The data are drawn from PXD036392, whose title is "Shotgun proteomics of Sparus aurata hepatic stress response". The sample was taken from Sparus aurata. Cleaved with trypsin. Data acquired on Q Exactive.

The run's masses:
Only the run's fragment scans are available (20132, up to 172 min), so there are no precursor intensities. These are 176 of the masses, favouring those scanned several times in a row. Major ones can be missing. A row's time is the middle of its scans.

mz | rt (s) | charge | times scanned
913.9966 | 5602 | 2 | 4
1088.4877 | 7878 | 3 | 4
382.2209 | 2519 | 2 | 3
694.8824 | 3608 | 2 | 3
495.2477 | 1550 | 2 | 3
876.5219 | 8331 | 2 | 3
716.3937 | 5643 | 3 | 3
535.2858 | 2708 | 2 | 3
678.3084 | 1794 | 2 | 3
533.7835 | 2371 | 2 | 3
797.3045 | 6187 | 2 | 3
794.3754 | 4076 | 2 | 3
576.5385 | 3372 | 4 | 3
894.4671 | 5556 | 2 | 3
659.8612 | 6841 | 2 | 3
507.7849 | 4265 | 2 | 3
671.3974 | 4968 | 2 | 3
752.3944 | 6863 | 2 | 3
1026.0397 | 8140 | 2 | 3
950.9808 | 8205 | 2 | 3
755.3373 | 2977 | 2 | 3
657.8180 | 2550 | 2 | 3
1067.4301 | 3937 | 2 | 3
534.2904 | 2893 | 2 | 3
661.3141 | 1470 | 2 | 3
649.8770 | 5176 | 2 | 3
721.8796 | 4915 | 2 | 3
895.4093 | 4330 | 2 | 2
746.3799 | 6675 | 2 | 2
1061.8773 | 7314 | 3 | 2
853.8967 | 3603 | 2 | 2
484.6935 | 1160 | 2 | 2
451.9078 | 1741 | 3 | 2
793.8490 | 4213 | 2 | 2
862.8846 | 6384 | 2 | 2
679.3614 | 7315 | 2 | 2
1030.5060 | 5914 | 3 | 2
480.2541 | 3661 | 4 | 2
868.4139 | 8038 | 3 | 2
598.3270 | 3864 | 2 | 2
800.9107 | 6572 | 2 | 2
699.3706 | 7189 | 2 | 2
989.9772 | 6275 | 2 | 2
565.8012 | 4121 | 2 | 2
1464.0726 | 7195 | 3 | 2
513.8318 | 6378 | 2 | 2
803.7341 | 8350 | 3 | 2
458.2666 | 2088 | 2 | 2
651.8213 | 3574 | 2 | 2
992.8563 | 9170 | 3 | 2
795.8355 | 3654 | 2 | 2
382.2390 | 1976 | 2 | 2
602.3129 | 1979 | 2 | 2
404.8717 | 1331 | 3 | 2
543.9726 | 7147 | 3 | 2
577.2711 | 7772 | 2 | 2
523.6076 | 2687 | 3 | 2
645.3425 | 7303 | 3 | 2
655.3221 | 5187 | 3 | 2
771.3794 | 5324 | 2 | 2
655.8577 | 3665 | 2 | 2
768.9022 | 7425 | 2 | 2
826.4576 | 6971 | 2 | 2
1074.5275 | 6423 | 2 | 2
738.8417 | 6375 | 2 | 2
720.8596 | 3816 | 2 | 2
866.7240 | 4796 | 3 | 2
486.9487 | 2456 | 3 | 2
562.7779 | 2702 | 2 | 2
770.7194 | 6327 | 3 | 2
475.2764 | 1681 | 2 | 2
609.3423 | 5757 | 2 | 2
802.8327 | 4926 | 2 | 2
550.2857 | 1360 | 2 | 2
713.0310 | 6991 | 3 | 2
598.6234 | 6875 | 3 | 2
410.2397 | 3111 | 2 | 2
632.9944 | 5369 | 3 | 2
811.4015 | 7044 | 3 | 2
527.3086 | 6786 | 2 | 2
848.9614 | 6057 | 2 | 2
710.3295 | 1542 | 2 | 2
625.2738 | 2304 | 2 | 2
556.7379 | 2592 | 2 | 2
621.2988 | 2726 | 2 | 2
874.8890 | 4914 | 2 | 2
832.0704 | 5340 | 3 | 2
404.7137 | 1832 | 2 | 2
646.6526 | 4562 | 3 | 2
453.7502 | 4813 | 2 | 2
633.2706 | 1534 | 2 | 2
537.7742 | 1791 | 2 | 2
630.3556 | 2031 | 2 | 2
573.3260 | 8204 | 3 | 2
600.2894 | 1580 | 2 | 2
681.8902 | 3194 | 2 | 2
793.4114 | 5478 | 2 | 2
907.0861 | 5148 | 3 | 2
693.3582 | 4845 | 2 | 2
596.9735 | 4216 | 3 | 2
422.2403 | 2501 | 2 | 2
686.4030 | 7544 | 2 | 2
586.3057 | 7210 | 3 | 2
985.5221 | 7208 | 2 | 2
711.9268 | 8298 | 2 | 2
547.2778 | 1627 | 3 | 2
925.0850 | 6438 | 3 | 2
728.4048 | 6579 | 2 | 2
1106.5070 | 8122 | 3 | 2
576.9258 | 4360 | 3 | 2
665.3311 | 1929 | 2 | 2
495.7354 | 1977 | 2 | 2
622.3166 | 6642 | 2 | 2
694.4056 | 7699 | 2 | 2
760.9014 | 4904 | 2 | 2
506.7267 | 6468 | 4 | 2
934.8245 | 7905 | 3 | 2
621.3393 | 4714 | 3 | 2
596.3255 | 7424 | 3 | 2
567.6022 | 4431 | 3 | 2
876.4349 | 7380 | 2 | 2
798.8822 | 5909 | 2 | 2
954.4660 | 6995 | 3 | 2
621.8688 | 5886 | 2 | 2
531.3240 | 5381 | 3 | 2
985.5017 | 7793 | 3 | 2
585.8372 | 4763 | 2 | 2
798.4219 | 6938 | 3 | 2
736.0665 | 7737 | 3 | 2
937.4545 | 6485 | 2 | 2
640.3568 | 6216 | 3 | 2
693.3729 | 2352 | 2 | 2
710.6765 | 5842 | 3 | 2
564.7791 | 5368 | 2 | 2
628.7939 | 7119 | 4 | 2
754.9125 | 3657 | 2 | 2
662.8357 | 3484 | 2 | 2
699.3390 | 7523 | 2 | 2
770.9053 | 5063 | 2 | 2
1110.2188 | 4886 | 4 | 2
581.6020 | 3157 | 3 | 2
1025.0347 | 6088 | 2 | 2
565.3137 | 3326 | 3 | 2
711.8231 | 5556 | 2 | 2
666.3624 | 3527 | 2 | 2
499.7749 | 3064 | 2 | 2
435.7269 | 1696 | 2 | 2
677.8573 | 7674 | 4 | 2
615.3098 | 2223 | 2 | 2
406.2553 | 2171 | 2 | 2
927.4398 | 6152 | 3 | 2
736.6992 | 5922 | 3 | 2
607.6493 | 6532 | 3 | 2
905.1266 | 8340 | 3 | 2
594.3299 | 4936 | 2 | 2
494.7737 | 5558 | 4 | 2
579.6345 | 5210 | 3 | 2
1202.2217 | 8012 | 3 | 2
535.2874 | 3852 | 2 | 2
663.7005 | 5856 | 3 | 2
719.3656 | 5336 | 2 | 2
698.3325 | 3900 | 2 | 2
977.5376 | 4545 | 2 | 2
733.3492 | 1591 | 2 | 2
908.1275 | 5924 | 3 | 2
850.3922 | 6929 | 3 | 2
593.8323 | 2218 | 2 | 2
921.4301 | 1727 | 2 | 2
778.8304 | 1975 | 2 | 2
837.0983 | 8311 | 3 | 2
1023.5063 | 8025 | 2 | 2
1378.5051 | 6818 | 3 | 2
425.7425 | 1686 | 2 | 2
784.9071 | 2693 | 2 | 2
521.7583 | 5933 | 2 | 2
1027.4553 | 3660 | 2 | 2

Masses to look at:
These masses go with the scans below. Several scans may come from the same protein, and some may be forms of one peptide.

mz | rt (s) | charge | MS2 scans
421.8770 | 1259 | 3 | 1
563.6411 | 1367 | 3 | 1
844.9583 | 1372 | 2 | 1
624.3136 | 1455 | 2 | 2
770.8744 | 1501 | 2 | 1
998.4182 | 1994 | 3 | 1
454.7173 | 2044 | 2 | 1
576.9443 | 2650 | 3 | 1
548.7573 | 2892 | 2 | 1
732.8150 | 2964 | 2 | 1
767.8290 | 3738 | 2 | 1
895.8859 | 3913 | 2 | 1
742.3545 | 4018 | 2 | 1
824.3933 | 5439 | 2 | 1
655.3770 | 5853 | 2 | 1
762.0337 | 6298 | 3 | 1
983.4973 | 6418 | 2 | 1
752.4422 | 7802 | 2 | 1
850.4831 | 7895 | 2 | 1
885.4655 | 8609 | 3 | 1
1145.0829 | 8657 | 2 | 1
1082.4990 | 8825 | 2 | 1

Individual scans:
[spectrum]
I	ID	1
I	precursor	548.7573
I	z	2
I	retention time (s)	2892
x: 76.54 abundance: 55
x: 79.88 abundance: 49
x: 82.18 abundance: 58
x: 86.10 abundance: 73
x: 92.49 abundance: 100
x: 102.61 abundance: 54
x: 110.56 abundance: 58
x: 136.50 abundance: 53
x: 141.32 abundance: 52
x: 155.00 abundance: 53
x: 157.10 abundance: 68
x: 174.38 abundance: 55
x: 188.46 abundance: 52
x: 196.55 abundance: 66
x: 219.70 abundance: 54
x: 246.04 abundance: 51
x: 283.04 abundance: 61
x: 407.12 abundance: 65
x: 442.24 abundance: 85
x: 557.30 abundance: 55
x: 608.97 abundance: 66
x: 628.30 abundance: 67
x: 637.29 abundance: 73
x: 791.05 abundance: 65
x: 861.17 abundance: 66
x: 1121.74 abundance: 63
Interpreted peaks: none
ID: no confident match

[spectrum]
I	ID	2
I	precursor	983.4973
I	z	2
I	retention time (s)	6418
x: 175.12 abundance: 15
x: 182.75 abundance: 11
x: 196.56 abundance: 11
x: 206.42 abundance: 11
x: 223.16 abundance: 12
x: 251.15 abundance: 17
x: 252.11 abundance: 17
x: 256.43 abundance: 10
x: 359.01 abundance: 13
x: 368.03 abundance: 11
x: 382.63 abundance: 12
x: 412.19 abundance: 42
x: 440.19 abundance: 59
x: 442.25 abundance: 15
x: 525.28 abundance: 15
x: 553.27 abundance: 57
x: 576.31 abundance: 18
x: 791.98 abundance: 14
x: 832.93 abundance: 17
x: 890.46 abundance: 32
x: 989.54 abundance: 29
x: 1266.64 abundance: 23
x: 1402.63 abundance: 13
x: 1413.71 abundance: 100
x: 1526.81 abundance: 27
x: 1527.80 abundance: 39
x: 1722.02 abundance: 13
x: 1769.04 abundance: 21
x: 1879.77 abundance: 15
Interpreted peaks:
m/z 175.12: y1
m/z 576.31: y5
m/z 890.46: y8
m/z 989.54: y9
m/z 1266.64: y11
m/z 1413.71: y12
m/z 1526.81: y13
m/z 440.19: b4
m/z 553.27: b5
m/z 412.19: a4
m/z 525.28: a5
m/z 223.16: int HI-CO
m/z 251.15: int HI
m/z 252.11: int NH
m/z 1527.80: y13 M+1
ID: STNHIFNYVNSISNSLR
Confidence: 90%
From: Fibrinogen beta chain (fgb, A0A671UJ46)

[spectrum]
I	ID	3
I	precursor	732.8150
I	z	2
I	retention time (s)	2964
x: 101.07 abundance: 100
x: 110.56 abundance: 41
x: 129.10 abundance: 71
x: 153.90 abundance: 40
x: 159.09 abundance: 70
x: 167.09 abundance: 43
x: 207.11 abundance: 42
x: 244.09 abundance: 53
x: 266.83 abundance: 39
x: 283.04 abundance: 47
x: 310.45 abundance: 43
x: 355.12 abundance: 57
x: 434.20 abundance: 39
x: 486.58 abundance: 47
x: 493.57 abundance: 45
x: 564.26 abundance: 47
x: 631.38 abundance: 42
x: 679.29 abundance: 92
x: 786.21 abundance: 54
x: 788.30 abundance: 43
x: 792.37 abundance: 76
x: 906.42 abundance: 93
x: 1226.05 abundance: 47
Interpreted peaks:
m/z 564.26: y5
m/z 679.29: y6
m/z 792.37: y7
m/z 906.42: y8
m/z 129.10: y1-H2O
m/z 355.12: b3-H2O
m/z 101.07: immonium Q
m/z 159.09: immonium W
ID: EDQWNIDSDTNK
Confidence: 90%
From: Complement component c3b, tandem duplicate 1 (LOC115587157, A0A671TD78)

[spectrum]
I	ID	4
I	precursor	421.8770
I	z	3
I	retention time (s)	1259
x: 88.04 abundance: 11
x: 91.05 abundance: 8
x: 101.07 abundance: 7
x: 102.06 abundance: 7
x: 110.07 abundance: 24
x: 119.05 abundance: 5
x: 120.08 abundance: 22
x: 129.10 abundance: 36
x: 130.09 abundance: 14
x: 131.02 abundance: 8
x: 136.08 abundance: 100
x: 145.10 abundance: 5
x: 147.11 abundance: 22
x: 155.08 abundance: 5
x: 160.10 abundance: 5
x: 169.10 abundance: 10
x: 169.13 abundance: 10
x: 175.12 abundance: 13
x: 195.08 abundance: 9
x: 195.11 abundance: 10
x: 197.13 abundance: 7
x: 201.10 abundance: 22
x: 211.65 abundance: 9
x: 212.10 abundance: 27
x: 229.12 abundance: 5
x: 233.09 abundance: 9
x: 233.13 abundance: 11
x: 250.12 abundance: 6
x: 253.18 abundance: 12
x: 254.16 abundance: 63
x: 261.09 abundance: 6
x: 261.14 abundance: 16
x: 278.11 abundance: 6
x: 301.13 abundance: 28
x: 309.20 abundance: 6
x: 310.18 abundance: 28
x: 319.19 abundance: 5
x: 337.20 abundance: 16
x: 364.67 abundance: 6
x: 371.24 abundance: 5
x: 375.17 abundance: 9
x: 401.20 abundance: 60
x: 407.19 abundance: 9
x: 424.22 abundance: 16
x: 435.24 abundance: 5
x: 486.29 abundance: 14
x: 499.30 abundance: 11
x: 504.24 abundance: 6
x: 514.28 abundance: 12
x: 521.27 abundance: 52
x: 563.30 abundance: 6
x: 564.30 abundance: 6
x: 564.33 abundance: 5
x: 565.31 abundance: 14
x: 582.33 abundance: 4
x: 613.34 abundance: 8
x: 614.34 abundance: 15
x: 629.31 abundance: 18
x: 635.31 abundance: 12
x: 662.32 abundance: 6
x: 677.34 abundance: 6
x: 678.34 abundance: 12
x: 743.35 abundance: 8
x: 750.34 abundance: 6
Interpreted peaks:
m/z 147.11: y1
m/z 310.18: y2
m/z 424.22: y3
m/z 521.27: y4
m/z 261.14: y4++
m/z 635.31: y5
m/z 750.34: y6
m/z 254.16: b2
m/z 401.20: b3
m/z 201.10: b3++
m/z 514.28: b4
m/z 629.31: b5
m/z 743.35: b6
m/z 129.10: y1-H2O
m/z 130.09: y1-NH3
m/z 407.19: y3-NH3
m/z 504.24: y4-NH3
m/z 337.20: b3-CH4SO
m/z 565.31: b5-CH4SO
m/z 486.29: a4
m/z 212.10: int NP
m/z 229.12: int ID
m/z 250.12: int NY-CO
m/z 278.11: int NY
m/z 375.17: int PNY
m/z 88.04: immonium D
m/z 136.08: immonium Y
ID: RPM(ox)IDNPNYK
Confidence: 99%
From: Calnexin (CANX, A0A671UDM8)

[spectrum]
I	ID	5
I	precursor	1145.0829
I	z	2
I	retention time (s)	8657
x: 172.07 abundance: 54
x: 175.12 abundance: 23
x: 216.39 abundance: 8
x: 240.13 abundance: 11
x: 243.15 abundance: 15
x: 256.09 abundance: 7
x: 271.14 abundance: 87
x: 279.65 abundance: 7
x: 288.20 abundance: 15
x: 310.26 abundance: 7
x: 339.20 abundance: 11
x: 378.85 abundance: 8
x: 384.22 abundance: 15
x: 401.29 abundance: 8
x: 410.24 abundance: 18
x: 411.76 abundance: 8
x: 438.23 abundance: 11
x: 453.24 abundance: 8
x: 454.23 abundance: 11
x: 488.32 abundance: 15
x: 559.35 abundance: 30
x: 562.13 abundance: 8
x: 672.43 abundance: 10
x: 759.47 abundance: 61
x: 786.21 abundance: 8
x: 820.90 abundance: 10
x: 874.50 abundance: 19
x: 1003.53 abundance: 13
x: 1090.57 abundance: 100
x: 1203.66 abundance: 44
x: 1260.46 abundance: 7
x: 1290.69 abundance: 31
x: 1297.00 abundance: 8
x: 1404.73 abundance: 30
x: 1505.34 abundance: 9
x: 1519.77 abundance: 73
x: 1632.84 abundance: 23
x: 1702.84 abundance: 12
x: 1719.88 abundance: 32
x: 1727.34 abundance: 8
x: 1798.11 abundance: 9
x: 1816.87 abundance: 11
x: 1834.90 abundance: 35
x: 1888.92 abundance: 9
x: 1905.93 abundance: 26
Interpreted peaks:
m/z 175.12: y1
m/z 288.20: y2
m/z 401.29: y3
m/z 488.32: y4
m/z 559.35: y5
m/z 672.43: y6
m/z 759.47: y7
m/z 874.50: y8
m/z 1003.53: y9
m/z 1090.57: y10
m/z 1203.66: y11
m/z 1290.69: y12
m/z 1404.73: y13
m/z 1519.77: y14
m/z 1632.84: y15
m/z 1719.88: y16
m/z 1834.90: y17
m/z 1905.93: y18
m/z 172.07: b2
m/z 271.14: b3
m/z 384.22: b4
m/z 1702.84: y16-NH3
m/z 1816.87: y17-H2O
m/z 1888.92: y18-NH3
m/z 438.23: b5-NH3
m/z 243.15: a3
ID: GNVLADSIDNSISEDSLASLIR
Confidence: 99%
From: Complement component c3b, tandem duplicate 1 (LOC115587157, A0A671TD78)

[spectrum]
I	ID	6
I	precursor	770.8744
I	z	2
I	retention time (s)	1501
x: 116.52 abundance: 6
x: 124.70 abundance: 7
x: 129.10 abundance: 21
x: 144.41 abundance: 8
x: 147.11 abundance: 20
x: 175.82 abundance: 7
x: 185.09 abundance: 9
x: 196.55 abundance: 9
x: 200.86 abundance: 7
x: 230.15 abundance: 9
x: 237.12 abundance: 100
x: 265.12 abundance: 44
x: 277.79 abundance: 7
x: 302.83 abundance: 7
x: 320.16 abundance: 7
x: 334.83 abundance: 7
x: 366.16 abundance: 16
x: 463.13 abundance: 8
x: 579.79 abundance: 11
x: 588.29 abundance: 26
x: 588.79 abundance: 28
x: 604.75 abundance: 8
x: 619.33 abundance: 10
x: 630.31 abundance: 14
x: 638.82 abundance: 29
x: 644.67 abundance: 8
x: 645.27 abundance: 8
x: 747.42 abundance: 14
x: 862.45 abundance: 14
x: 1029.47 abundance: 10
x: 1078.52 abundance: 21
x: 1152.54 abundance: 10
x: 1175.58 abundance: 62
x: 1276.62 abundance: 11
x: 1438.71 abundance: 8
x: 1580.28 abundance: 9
Interpreted peaks:
m/z 147.11: y1
m/z 619.33: y5
m/z 747.42: y6
m/z 862.45: y7
m/z 1078.52: y9
m/z 1175.58: y10
m/z 588.29: y10++
m/z 1276.62: y11
m/z 638.82: y11++
m/z 265.12: b2
m/z 366.16: b3
m/z 129.10: y1-H2O
m/z 230.15: y2-H2O
m/z 237.12: a2
m/z 185.09: int PS
m/z 588.79: y10++ M+1
ID: TYTPSEDKEELTK
Confidence: 99%
From: Complement component c3b, tandem duplicate 1 (LOC115587157, A0A671TD78)

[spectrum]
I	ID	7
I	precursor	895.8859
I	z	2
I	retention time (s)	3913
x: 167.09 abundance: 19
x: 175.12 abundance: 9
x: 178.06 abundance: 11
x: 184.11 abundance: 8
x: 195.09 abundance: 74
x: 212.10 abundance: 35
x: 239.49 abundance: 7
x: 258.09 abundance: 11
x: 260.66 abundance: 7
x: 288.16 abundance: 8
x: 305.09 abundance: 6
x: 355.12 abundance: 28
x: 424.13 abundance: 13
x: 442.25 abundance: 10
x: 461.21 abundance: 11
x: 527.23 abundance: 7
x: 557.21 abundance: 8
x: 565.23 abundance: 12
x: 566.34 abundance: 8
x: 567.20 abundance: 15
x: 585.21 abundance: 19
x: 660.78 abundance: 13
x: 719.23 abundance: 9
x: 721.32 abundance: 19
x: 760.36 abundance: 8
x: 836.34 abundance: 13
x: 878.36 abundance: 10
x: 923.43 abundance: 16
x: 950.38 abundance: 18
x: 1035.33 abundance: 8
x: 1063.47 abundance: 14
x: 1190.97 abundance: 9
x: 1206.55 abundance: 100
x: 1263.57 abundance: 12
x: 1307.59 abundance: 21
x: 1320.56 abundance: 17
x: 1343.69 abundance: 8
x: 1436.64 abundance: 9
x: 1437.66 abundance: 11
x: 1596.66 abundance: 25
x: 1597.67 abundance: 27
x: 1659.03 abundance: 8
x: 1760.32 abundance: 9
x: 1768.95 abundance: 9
Interpreted peaks:
m/z 175.12: y1
m/z 461.21: y4
m/z 760.36: y6
m/z 923.43: y7
m/z 1206.55: y10
m/z 1307.59: y11
m/z 1436.64: y12
m/z 1596.66: y13
m/z 195.09: b2
m/z 355.12: b3
m/z 585.21: b5
m/z 567.20: b5-H2O
m/z 167.09: a2
m/z 557.21: a5
m/z 1437.66: y12 M+1
m/z 1597.67: y13 M+1
ID: GHC(cam)ETPGEYWLGNDR
Confidence: 90%
From: Fibrinogen beta chain (fgb, A0A671UJ46)

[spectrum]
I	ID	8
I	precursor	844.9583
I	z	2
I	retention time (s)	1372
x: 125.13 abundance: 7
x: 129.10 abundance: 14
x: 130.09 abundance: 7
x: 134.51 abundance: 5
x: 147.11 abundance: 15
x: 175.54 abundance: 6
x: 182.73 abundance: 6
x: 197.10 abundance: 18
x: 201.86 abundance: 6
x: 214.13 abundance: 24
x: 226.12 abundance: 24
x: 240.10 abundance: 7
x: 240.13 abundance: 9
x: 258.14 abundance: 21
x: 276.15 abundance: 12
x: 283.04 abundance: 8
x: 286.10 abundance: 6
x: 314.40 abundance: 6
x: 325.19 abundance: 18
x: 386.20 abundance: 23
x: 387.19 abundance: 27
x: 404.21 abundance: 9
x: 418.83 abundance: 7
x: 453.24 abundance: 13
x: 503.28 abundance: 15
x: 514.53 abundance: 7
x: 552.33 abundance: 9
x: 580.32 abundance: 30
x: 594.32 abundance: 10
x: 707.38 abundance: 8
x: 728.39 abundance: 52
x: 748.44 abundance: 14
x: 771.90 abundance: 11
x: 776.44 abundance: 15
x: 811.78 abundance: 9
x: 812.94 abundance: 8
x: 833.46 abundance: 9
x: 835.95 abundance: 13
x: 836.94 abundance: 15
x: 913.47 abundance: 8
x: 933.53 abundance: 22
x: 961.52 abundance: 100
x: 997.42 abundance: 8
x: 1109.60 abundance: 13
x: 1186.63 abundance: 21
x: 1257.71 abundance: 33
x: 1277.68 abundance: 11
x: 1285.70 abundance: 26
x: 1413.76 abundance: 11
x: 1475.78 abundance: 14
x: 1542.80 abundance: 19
Interpreted peaks:
m/z 147.11: y1
m/z 276.15: y2
m/z 404.21: y3
m/z 503.28: y4
m/z 728.39: y6
m/z 913.47: y8
m/z 1109.60: y10
m/z 1277.68: y12
m/z 1475.78: y14
m/z 214.13: b2
m/z 580.32: b6
m/z 776.44: b8
m/z 833.46: b9
m/z 961.52: b10
m/z 1186.63: b12
m/z 1285.70: b13
m/z 1413.76: b14
m/z 707.38: b14++
m/z 1542.80: b15
m/z 771.90: b15++
m/z 129.10: y1-H2O
m/z 130.09: y1-NH3
m/z 258.14: y2-H2O
m/z 386.20: y3-H2O
m/z 387.19: y3-NH3
m/z 197.10: b2-NH3
m/z 552.33: a6
m/z 748.44: a8
m/z 933.53: a10
m/z 1257.71: a13
m/z 835.95: p-H2O++
m/z 226.12: int QP
m/z 325.19: int PQV
m/z 453.24: int QPQV
ID: GRPTPAPVGQPQVQEK
Confidence: 99%
From: Fibrinogen beta chain (fgb, A0A671UJ46)

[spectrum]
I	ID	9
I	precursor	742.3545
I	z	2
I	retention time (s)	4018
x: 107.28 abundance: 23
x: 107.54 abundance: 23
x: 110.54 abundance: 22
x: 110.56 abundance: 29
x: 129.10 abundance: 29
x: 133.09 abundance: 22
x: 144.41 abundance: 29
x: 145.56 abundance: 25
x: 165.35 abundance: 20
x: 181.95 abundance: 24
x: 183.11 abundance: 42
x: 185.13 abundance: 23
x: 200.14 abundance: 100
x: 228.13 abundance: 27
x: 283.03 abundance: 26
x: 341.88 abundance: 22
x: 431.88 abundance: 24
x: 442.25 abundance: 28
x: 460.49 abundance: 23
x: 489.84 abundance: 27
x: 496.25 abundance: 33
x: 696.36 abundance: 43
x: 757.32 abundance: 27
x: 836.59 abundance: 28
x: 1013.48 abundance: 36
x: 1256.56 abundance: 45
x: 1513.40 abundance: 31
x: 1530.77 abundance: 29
Interpreted peaks:
m/z 496.25: y4
m/z 696.36: y6
m/z 1013.48: y9
m/z 1256.56: y11
m/z 228.13: b2
m/z 200.14: a2
ID: NLNEDTTSLSFSR
Confidence: 90%
From: Thimet oligopeptidase (THOP1, A0A671VJU2)

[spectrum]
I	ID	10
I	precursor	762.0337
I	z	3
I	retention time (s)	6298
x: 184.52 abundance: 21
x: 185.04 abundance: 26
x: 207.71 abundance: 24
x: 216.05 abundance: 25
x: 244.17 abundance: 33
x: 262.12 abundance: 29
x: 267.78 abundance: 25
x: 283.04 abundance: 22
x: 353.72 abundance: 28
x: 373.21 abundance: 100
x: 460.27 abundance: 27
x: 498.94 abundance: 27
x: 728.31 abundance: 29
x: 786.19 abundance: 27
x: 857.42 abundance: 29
Interpreted peaks:
m/z 244.17: y2
m/z 373.21: y3
m/z 262.12: b2
ID: NFNQTSNLTAHMRTHTGEKP
Confidence: 60%
From: C2H2-type domain-containing protein (A0A671VH51), if the peptide is right

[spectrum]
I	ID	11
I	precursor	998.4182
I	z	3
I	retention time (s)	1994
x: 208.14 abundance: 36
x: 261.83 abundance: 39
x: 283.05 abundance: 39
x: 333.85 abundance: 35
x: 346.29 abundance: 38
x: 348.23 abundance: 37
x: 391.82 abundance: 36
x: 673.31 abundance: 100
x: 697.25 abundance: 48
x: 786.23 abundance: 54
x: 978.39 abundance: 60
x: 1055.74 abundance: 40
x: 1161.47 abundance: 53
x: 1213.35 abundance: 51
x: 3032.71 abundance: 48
Interpreted peaks:
m/z 978.39: y8
m/z 673.31: b6
ID: KTDEAQPDVKEEEEEEEGEEEEEEK
Confidence: 60%
From: Calnexin (CANX, A0A671UDM8), if the peptide is right

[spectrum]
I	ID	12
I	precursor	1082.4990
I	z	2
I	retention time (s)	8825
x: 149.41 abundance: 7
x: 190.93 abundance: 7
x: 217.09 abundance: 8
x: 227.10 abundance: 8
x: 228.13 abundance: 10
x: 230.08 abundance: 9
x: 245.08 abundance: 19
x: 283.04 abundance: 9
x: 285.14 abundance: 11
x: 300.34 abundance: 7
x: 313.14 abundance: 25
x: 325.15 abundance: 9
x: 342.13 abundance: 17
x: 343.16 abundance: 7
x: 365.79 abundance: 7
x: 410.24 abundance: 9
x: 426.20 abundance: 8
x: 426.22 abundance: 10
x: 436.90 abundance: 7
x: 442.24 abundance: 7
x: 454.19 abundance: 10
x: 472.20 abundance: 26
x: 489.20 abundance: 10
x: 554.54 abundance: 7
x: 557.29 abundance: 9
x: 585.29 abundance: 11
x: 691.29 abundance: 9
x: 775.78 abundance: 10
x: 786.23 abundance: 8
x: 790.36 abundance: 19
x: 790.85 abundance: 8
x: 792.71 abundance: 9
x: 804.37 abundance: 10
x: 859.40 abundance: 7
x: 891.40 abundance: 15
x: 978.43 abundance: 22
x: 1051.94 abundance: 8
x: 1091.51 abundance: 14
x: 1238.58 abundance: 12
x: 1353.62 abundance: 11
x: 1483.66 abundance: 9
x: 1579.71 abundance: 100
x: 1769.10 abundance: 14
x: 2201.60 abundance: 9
Interpreted peaks:
m/z 691.29: y6
m/z 804.37: y7
m/z 891.40: y8
m/z 978.43: y9
m/z 1091.51: y10
m/z 1238.58: y11
m/z 1353.62: y12
m/z 1579.71: y14
m/z 790.36: y14++
m/z 245.08: b2
m/z 472.20: b5
m/z 585.29: b6
m/z 454.19: b5-H2O
m/z 557.29: a6
m/z 227.10: int PE
m/z 228.13: int LGG
m/z 342.13: int PED
m/z 489.20: int PEDF
ID: DELGGLPEDFLSSLEQDGDK
Confidence: 99%
From: Thimet oligopeptidase (THOP1, A0A671VJU2)

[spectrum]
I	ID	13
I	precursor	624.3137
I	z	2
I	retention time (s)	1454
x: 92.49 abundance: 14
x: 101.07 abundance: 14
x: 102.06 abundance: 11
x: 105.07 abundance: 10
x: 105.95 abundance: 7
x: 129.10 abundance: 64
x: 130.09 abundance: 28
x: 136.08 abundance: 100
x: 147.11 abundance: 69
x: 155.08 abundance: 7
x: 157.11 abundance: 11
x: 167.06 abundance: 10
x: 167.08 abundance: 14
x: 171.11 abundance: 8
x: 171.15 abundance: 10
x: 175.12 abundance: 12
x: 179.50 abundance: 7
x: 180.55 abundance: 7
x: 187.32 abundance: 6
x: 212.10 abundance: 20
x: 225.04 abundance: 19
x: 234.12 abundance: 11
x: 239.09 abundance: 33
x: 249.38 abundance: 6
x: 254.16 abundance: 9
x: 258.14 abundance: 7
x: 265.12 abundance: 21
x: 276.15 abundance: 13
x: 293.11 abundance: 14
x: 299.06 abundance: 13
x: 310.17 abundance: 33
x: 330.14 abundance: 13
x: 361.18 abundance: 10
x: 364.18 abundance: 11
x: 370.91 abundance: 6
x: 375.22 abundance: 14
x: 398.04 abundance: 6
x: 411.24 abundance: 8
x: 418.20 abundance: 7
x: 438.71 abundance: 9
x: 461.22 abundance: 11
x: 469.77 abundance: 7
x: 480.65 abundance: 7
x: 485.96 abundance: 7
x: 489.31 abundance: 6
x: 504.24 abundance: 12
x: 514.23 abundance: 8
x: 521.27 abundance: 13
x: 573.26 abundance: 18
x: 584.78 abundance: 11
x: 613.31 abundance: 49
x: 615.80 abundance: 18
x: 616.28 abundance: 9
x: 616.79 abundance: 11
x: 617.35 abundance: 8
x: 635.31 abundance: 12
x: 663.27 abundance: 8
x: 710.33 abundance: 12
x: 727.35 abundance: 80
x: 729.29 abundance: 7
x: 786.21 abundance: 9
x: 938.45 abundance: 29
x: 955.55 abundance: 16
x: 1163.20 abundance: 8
Relative to scan 4, this peptide measures about 16.00 Da lighter. The peaks in common include that scan's b2, y1, y2, y4 and y5. Shifted by that mass: that scan's b5 to 613.31, b6 to 727.35.
Interpreted peaks:
m/z 147.11: y1
m/z 310.17: y2
m/z 521.27: y4
m/z 635.31: y5
m/z 254.16: b2
m/z 613.31: b5
m/z 727.35: b6
m/z 364.18: b6++
m/z 938.45: b8
m/z 129.10: y1-H2O
m/z 130.09: y1-NH3
m/z 504.24: y4-NH3
m/z 710.33: b6-NH3
m/z 461.22: b8-NH3++
m/z 615.80: p-NH3++
m/z 212.10: int NP
m/z 136.08: immonium Y
ID: RPMIDNPNYK
Confidence: 99%
From: Calnexin (CANX, A0A671UDM8)

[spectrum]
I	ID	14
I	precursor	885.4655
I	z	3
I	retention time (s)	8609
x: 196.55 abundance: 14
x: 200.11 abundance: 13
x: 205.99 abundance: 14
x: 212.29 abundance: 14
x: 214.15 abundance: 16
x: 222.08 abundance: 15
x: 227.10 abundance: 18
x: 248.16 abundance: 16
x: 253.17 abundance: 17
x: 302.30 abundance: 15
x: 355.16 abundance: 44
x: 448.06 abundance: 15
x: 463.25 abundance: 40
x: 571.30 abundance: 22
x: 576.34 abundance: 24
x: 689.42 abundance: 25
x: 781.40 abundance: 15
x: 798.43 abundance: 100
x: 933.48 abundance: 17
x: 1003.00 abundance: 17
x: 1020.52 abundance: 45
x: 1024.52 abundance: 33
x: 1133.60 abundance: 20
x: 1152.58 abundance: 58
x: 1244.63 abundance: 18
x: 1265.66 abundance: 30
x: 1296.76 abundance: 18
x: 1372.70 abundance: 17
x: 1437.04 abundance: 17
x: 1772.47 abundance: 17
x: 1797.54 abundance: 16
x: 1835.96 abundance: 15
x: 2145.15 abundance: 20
Interpreted peaks:
m/z 248.16: y2
m/z 463.25: y4
m/z 576.34: y5
m/z 689.42: y6
m/z 933.48: y8
m/z 1020.52: y9
m/z 1133.60: y10
m/z 571.30: b4
m/z 798.43: b6
m/z 1024.52: b8
m/z 1152.58: b9
m/z 1265.66: b10
m/z 1244.63: y11-NH3
m/z 1372.70: y12-NH3
m/z 253.17: b2-NH3
m/z 781.40: b6-NH3
m/z 227.10: int PE
m/z 355.16: int PEQ
ID: LRWDLNPEQIQQLSDELITNTK
Confidence: 99%
From: Thimet oligopeptidase (THOP1, A0A671VJU2)

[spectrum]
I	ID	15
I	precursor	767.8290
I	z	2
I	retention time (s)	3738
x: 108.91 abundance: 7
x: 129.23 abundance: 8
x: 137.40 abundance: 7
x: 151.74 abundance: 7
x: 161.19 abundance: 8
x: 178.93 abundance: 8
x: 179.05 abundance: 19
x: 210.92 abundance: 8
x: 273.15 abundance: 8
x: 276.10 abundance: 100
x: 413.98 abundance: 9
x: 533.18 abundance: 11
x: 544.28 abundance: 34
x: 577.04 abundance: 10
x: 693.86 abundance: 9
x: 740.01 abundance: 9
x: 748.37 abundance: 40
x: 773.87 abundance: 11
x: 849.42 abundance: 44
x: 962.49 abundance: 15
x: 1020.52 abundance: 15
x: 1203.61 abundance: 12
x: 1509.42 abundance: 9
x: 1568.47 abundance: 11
Interpreted peaks:
m/z 179.05: y1
m/z 276.10: y2
m/z 533.18: y4
ID: GLTVEQDASTPC(cam)PC(cam)
Confidence: 60%
From: Thimet oligopeptidase (THOP1, A0A671VJU2), if the peptide is right

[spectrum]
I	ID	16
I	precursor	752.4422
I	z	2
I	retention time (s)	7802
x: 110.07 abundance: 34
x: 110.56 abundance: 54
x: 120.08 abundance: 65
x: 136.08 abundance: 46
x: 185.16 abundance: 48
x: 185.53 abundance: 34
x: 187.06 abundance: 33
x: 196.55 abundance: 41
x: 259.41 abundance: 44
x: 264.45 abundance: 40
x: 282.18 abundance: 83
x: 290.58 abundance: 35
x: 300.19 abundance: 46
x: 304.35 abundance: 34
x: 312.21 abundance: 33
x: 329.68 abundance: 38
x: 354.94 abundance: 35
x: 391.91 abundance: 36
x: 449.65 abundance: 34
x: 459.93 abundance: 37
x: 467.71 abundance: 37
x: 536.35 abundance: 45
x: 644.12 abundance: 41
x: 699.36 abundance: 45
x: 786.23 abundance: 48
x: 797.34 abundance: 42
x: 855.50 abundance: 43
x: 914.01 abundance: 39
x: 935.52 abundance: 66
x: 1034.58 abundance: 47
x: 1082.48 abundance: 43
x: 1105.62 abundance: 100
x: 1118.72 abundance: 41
Interpreted peaks:
m/z 536.35: y4
m/z 935.52: y8
m/z 1034.58: y9
m/z 1105.62: y10
m/z 300.19: b3
m/z 282.18: b3-H2O
m/z 136.08: immonium Y
ID: VSLVAVDNAVYLLK
Confidence: 90%
From: Complement component c3b, tandem duplicate 1 (LOC115587157, A0A671TD78)

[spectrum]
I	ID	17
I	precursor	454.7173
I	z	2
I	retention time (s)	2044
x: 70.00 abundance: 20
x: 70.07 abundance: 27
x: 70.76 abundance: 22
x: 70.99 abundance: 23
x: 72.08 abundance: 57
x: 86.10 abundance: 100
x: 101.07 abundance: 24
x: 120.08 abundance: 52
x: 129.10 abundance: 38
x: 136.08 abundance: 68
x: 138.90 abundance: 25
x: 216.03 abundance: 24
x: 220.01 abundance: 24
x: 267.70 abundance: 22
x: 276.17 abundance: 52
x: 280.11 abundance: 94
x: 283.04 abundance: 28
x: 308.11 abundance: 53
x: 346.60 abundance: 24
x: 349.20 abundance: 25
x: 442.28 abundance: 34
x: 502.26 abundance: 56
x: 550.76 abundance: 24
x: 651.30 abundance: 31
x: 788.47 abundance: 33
Interpreted peaks:
m/z 276.17: y2
m/z 502.26: y4
m/z 308.11: b2
m/z 280.11: a2
m/z 70.07: immonium P
m/z 72.08: immonium V
m/z 120.08: immonium F
ID: C(cam)FVPETR
Confidence: 95%
From: Thimet oligopeptidase (THOP1, A0A671VJU2)

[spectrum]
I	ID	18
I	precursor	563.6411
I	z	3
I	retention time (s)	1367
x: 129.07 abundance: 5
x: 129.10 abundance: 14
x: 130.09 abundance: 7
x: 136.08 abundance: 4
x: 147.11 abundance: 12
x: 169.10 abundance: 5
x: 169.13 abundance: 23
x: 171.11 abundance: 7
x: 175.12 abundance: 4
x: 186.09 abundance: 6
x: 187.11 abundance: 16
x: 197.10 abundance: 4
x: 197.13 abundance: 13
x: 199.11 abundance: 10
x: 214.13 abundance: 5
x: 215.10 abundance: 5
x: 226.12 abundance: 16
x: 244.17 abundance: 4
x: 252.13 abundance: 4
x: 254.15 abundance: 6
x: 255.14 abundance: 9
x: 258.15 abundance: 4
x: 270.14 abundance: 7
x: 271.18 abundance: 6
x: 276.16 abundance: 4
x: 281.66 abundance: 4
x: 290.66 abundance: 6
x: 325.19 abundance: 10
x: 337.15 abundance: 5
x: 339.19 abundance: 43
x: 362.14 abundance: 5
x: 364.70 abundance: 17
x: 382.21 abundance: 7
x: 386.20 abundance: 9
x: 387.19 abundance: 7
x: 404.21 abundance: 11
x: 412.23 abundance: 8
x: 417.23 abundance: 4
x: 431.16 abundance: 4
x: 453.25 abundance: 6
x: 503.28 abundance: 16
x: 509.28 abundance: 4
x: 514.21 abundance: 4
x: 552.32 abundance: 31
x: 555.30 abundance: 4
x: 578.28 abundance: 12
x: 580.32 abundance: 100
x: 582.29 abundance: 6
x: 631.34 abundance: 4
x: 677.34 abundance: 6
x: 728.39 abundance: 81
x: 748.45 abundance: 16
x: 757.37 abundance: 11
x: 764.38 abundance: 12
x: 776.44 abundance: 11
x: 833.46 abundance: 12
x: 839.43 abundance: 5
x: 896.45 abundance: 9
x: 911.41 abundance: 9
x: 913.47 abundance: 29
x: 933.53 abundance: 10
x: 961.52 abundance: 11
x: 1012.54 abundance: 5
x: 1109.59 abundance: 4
The same neutral mass as scan 8, at another charge and at about the same time. Shared peaks include scan 8's b10, y1, y2, y3, y4, y6, y8 and y10.
Interpreted peaks:
m/z 147.11: y1
m/z 276.16: y2
m/z 404.21: y3
m/z 503.28: y4
m/z 631.34: y5
m/z 728.39: y6
m/z 364.70: y6++
m/z 913.47: y8
m/z 1012.54: y9
m/z 1109.59: y10
m/z 555.30: y10++
m/z 214.13: b2
m/z 412.23: b4
m/z 509.28: b5
m/z 255.14: b5++
m/z 580.32: b6
m/z 290.66: b6++
m/z 339.19: b7++
m/z 776.44: b8
m/z 833.46: b9
m/z 417.23: b9++
m/z 961.52: b10
m/z 129.10: y1-H2O
m/z 130.09: y1-NH3
m/z 258.15: y2-H2O
m/z 386.20: y3-H2O
m/z 387.19: y3-NH3
m/z 839.43: y7-NH3
m/z 896.45: y8-NH3
m/z 197.10: b2-NH3
m/z 281.66: b6-H2O++
m/z 552.32: a6
m/z 748.45: a8
m/z 933.53: a10
m/z 169.10: int PA
m/z 169.13: int PV-CO
m/z 171.11: int PT-CO
m/z 186.09: int GQ
m/z 197.13: int PV
m/z 199.11: int PT
m/z 226.12: int QP
m/z 252.13: int TPA-H2O
m/z 254.15: int PVG
m/z 270.14: int TPA
m/z 325.19: int PQV
m/z 382.21: int PVGQ
m/z 453.25: int QPQV
m/z 582.29: int PQVQE
ID: GRPTPAPVGQPQVQEK
Confidence: 99%
From: Fibrinogen beta chain (fgb, A0A671UJ46)

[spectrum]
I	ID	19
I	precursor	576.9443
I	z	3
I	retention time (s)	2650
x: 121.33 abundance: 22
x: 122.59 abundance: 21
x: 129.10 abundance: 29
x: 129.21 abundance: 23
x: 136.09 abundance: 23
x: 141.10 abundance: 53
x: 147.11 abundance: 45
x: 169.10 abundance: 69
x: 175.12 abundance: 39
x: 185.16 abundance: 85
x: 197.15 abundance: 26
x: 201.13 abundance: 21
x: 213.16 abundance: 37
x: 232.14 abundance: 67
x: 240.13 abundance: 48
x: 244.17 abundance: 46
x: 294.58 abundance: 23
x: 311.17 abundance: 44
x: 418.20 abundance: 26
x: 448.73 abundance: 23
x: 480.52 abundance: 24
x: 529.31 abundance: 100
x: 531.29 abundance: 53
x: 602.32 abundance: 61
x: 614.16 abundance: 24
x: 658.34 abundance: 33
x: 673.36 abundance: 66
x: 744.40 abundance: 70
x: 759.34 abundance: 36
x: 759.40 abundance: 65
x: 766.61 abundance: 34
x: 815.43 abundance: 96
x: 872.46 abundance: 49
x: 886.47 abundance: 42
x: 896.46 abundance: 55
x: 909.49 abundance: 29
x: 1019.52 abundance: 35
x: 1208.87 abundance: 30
Interpreted peaks:
m/z 175.12: y1
m/z 529.31: y5
m/z 658.34: y6
m/z 759.40: y7
m/z 896.46: y8
m/z 448.73: y8++
m/z 213.16: b2
m/z 185.16: a2
ID: IVDDNFEHTEPASVR
Confidence: 90%
From: Myosin, light chain kinase 5 (mylk5, A0A671XSJ6)

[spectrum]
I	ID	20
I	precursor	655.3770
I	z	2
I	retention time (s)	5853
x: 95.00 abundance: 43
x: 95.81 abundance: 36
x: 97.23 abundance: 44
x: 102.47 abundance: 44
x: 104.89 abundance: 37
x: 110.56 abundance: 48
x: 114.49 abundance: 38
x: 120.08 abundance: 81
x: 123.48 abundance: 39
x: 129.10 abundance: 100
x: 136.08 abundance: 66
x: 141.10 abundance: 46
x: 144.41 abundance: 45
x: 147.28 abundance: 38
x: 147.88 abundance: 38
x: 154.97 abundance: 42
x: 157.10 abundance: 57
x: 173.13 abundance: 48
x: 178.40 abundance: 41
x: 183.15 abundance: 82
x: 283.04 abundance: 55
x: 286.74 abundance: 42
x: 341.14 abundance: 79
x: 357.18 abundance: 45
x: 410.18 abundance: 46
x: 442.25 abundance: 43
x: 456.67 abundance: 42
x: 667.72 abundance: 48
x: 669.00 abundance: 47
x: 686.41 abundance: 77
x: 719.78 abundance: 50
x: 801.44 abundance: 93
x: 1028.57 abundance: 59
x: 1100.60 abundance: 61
Interpreted peaks:
m/z 686.41: y6
m/z 801.44: y7
m/z 1028.57: y9
m/z 183.15: a2
ID: LPANLDLEVVAR
Confidence: 90%
From: Complement component c3b, tandem duplicate 1 (LOC115587157, A0A671TD78)

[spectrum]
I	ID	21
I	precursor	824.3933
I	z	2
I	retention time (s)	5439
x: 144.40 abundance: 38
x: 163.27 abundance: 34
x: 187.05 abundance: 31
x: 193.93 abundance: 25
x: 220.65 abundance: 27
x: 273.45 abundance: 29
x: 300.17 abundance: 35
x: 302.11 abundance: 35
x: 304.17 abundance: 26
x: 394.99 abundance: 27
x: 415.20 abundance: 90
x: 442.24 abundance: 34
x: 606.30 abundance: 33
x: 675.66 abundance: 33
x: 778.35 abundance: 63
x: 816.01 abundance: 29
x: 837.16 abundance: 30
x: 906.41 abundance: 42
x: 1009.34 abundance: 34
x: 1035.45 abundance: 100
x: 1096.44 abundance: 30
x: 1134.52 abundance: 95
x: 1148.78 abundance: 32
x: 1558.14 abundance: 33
Interpreted peaks:
m/z 606.30: y5
m/z 778.35: y7
m/z 906.41: y8
m/z 1035.45: y9
m/z 1134.52: y10
m/z 300.17: b2
m/z 415.20: b3
m/z 302.11: int WD
ID: IWDVVEQGDIGC(cam)TR
Confidence: 99%
From: Complement component c3b, tandem duplicate 1 (LOC115587157, A0A671TD78)

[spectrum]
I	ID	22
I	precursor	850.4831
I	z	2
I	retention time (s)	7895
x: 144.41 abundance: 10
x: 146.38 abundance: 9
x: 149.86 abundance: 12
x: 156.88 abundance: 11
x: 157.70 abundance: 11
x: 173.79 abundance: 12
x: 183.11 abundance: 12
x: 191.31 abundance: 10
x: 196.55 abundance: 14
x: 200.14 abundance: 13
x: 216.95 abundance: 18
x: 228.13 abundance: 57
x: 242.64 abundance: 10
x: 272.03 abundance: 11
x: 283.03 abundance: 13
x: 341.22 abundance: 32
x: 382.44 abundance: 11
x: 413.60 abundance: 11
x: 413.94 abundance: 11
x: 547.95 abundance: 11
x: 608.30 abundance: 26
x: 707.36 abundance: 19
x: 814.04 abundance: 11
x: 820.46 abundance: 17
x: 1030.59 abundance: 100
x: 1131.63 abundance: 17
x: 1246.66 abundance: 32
Interpreted peaks:
m/z 608.30: y6
m/z 707.36: y7
m/z 820.46: y8
m/z 1030.59: y10
m/z 1131.63: y11
m/z 1246.66: y12
m/z 228.13: b2
m/z 341.22: b3
m/z 200.14: a2
ID: LNLLDTPLLVSSGTTR
Confidence: 99%
From: Complement component c3b, tandem duplicate 1 (LOC115587157, A0A671TD78)

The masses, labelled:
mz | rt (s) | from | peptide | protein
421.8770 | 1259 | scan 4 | RPM(ox)IDNPNYK | CANX
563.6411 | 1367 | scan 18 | GRPTPAPVGQPQVQEK | fgb
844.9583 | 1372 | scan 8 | GRPTPAPVGQPQVQEK | fgb
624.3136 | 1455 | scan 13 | RPMIDNPNYK | CANX
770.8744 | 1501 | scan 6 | TYTPSEDKEELTK | Complement component c3b, tandem duplicate 1 (A0A671TD78)
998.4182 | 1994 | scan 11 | KTDEAQPDVKEEEEEEEGEEEEEEK (uncertain) | CANX, if the peptide is right
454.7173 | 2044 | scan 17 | C(cam)FVPETR | THOP1
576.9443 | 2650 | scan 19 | IVDDNFEHTEPASVR | mylk5
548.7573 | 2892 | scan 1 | not assigned | -
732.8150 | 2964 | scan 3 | EDQWNIDSDTNK | Complement component c3b, tandem duplicate 1 (A0A671TD78)
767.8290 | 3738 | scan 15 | GLTVEQDASTPC(cam)PC(cam) (uncertain) | THOP1, if the peptide is right
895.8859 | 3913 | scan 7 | GHC(cam)ETPGEYWLGNDR | fgb
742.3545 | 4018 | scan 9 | NLNEDTTSLSFSR | THOP1
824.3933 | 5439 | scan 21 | IWDVVEQGDIGC(cam)TR | Complement component c3b, tandem duplicate 1 (A0A671TD78)
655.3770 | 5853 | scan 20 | LPANLDLEVVAR | Complement component c3b, tandem duplicate 1 (A0A671TD78)
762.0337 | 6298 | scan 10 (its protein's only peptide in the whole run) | NFNQTSNLTAHMRTHTGEKP (uncertain) | C2H2-type domain-containing protein (A0A671VH51), if the peptide is right (rests on one peptide)
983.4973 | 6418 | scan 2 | STNHIFNYVNSISNSLR | fgb
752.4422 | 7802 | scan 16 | VSLVAVDNAVYLLK | Complement component c3b, tandem duplicate 1 (A0A671TD78)
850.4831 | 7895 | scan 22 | LNLLDTPLLVSSGTTR | Complement component c3b, tandem duplicate 1 (A0A671TD78)
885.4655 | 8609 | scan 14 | LRWDLNPEQIQQLSDELITNTK | THOP1
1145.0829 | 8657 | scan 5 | GNVLADSIDNSISEDSLASLIR | Complement component c3b, tandem duplicate 1 (A0A671TD78)
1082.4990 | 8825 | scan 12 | DELGGLPEDFLSSLEQDGDK | THOP1

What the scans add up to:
- Scans 2, 7, 8 and 18: 3 peptides of Fibrinogen beta chain (fgb, A0A671UJ46). These scans cover residues 73-88, 142-158 and 315-329 of its 493 residues.
- Scans 3, 5, 6, 16, 20, 21 and 22: 7 peptides of Complement component c3b, tandem duplicate 1 (LOC115587157, A0A671TD78). These scans cover residues 402-417, 602-615, 624-637, 1051-1072, 1376-1387, 1544-1556 and 1661-1672 of its 1719 residues.
- Scans 9, 12, 14 and 17: 4 peptides of Thimet oligopeptidase (THOP1, A0A671VJU2). These scans cover residues 55-76, 212-244 and 261-267 of its 719 residues. Scan 15 may belong here too.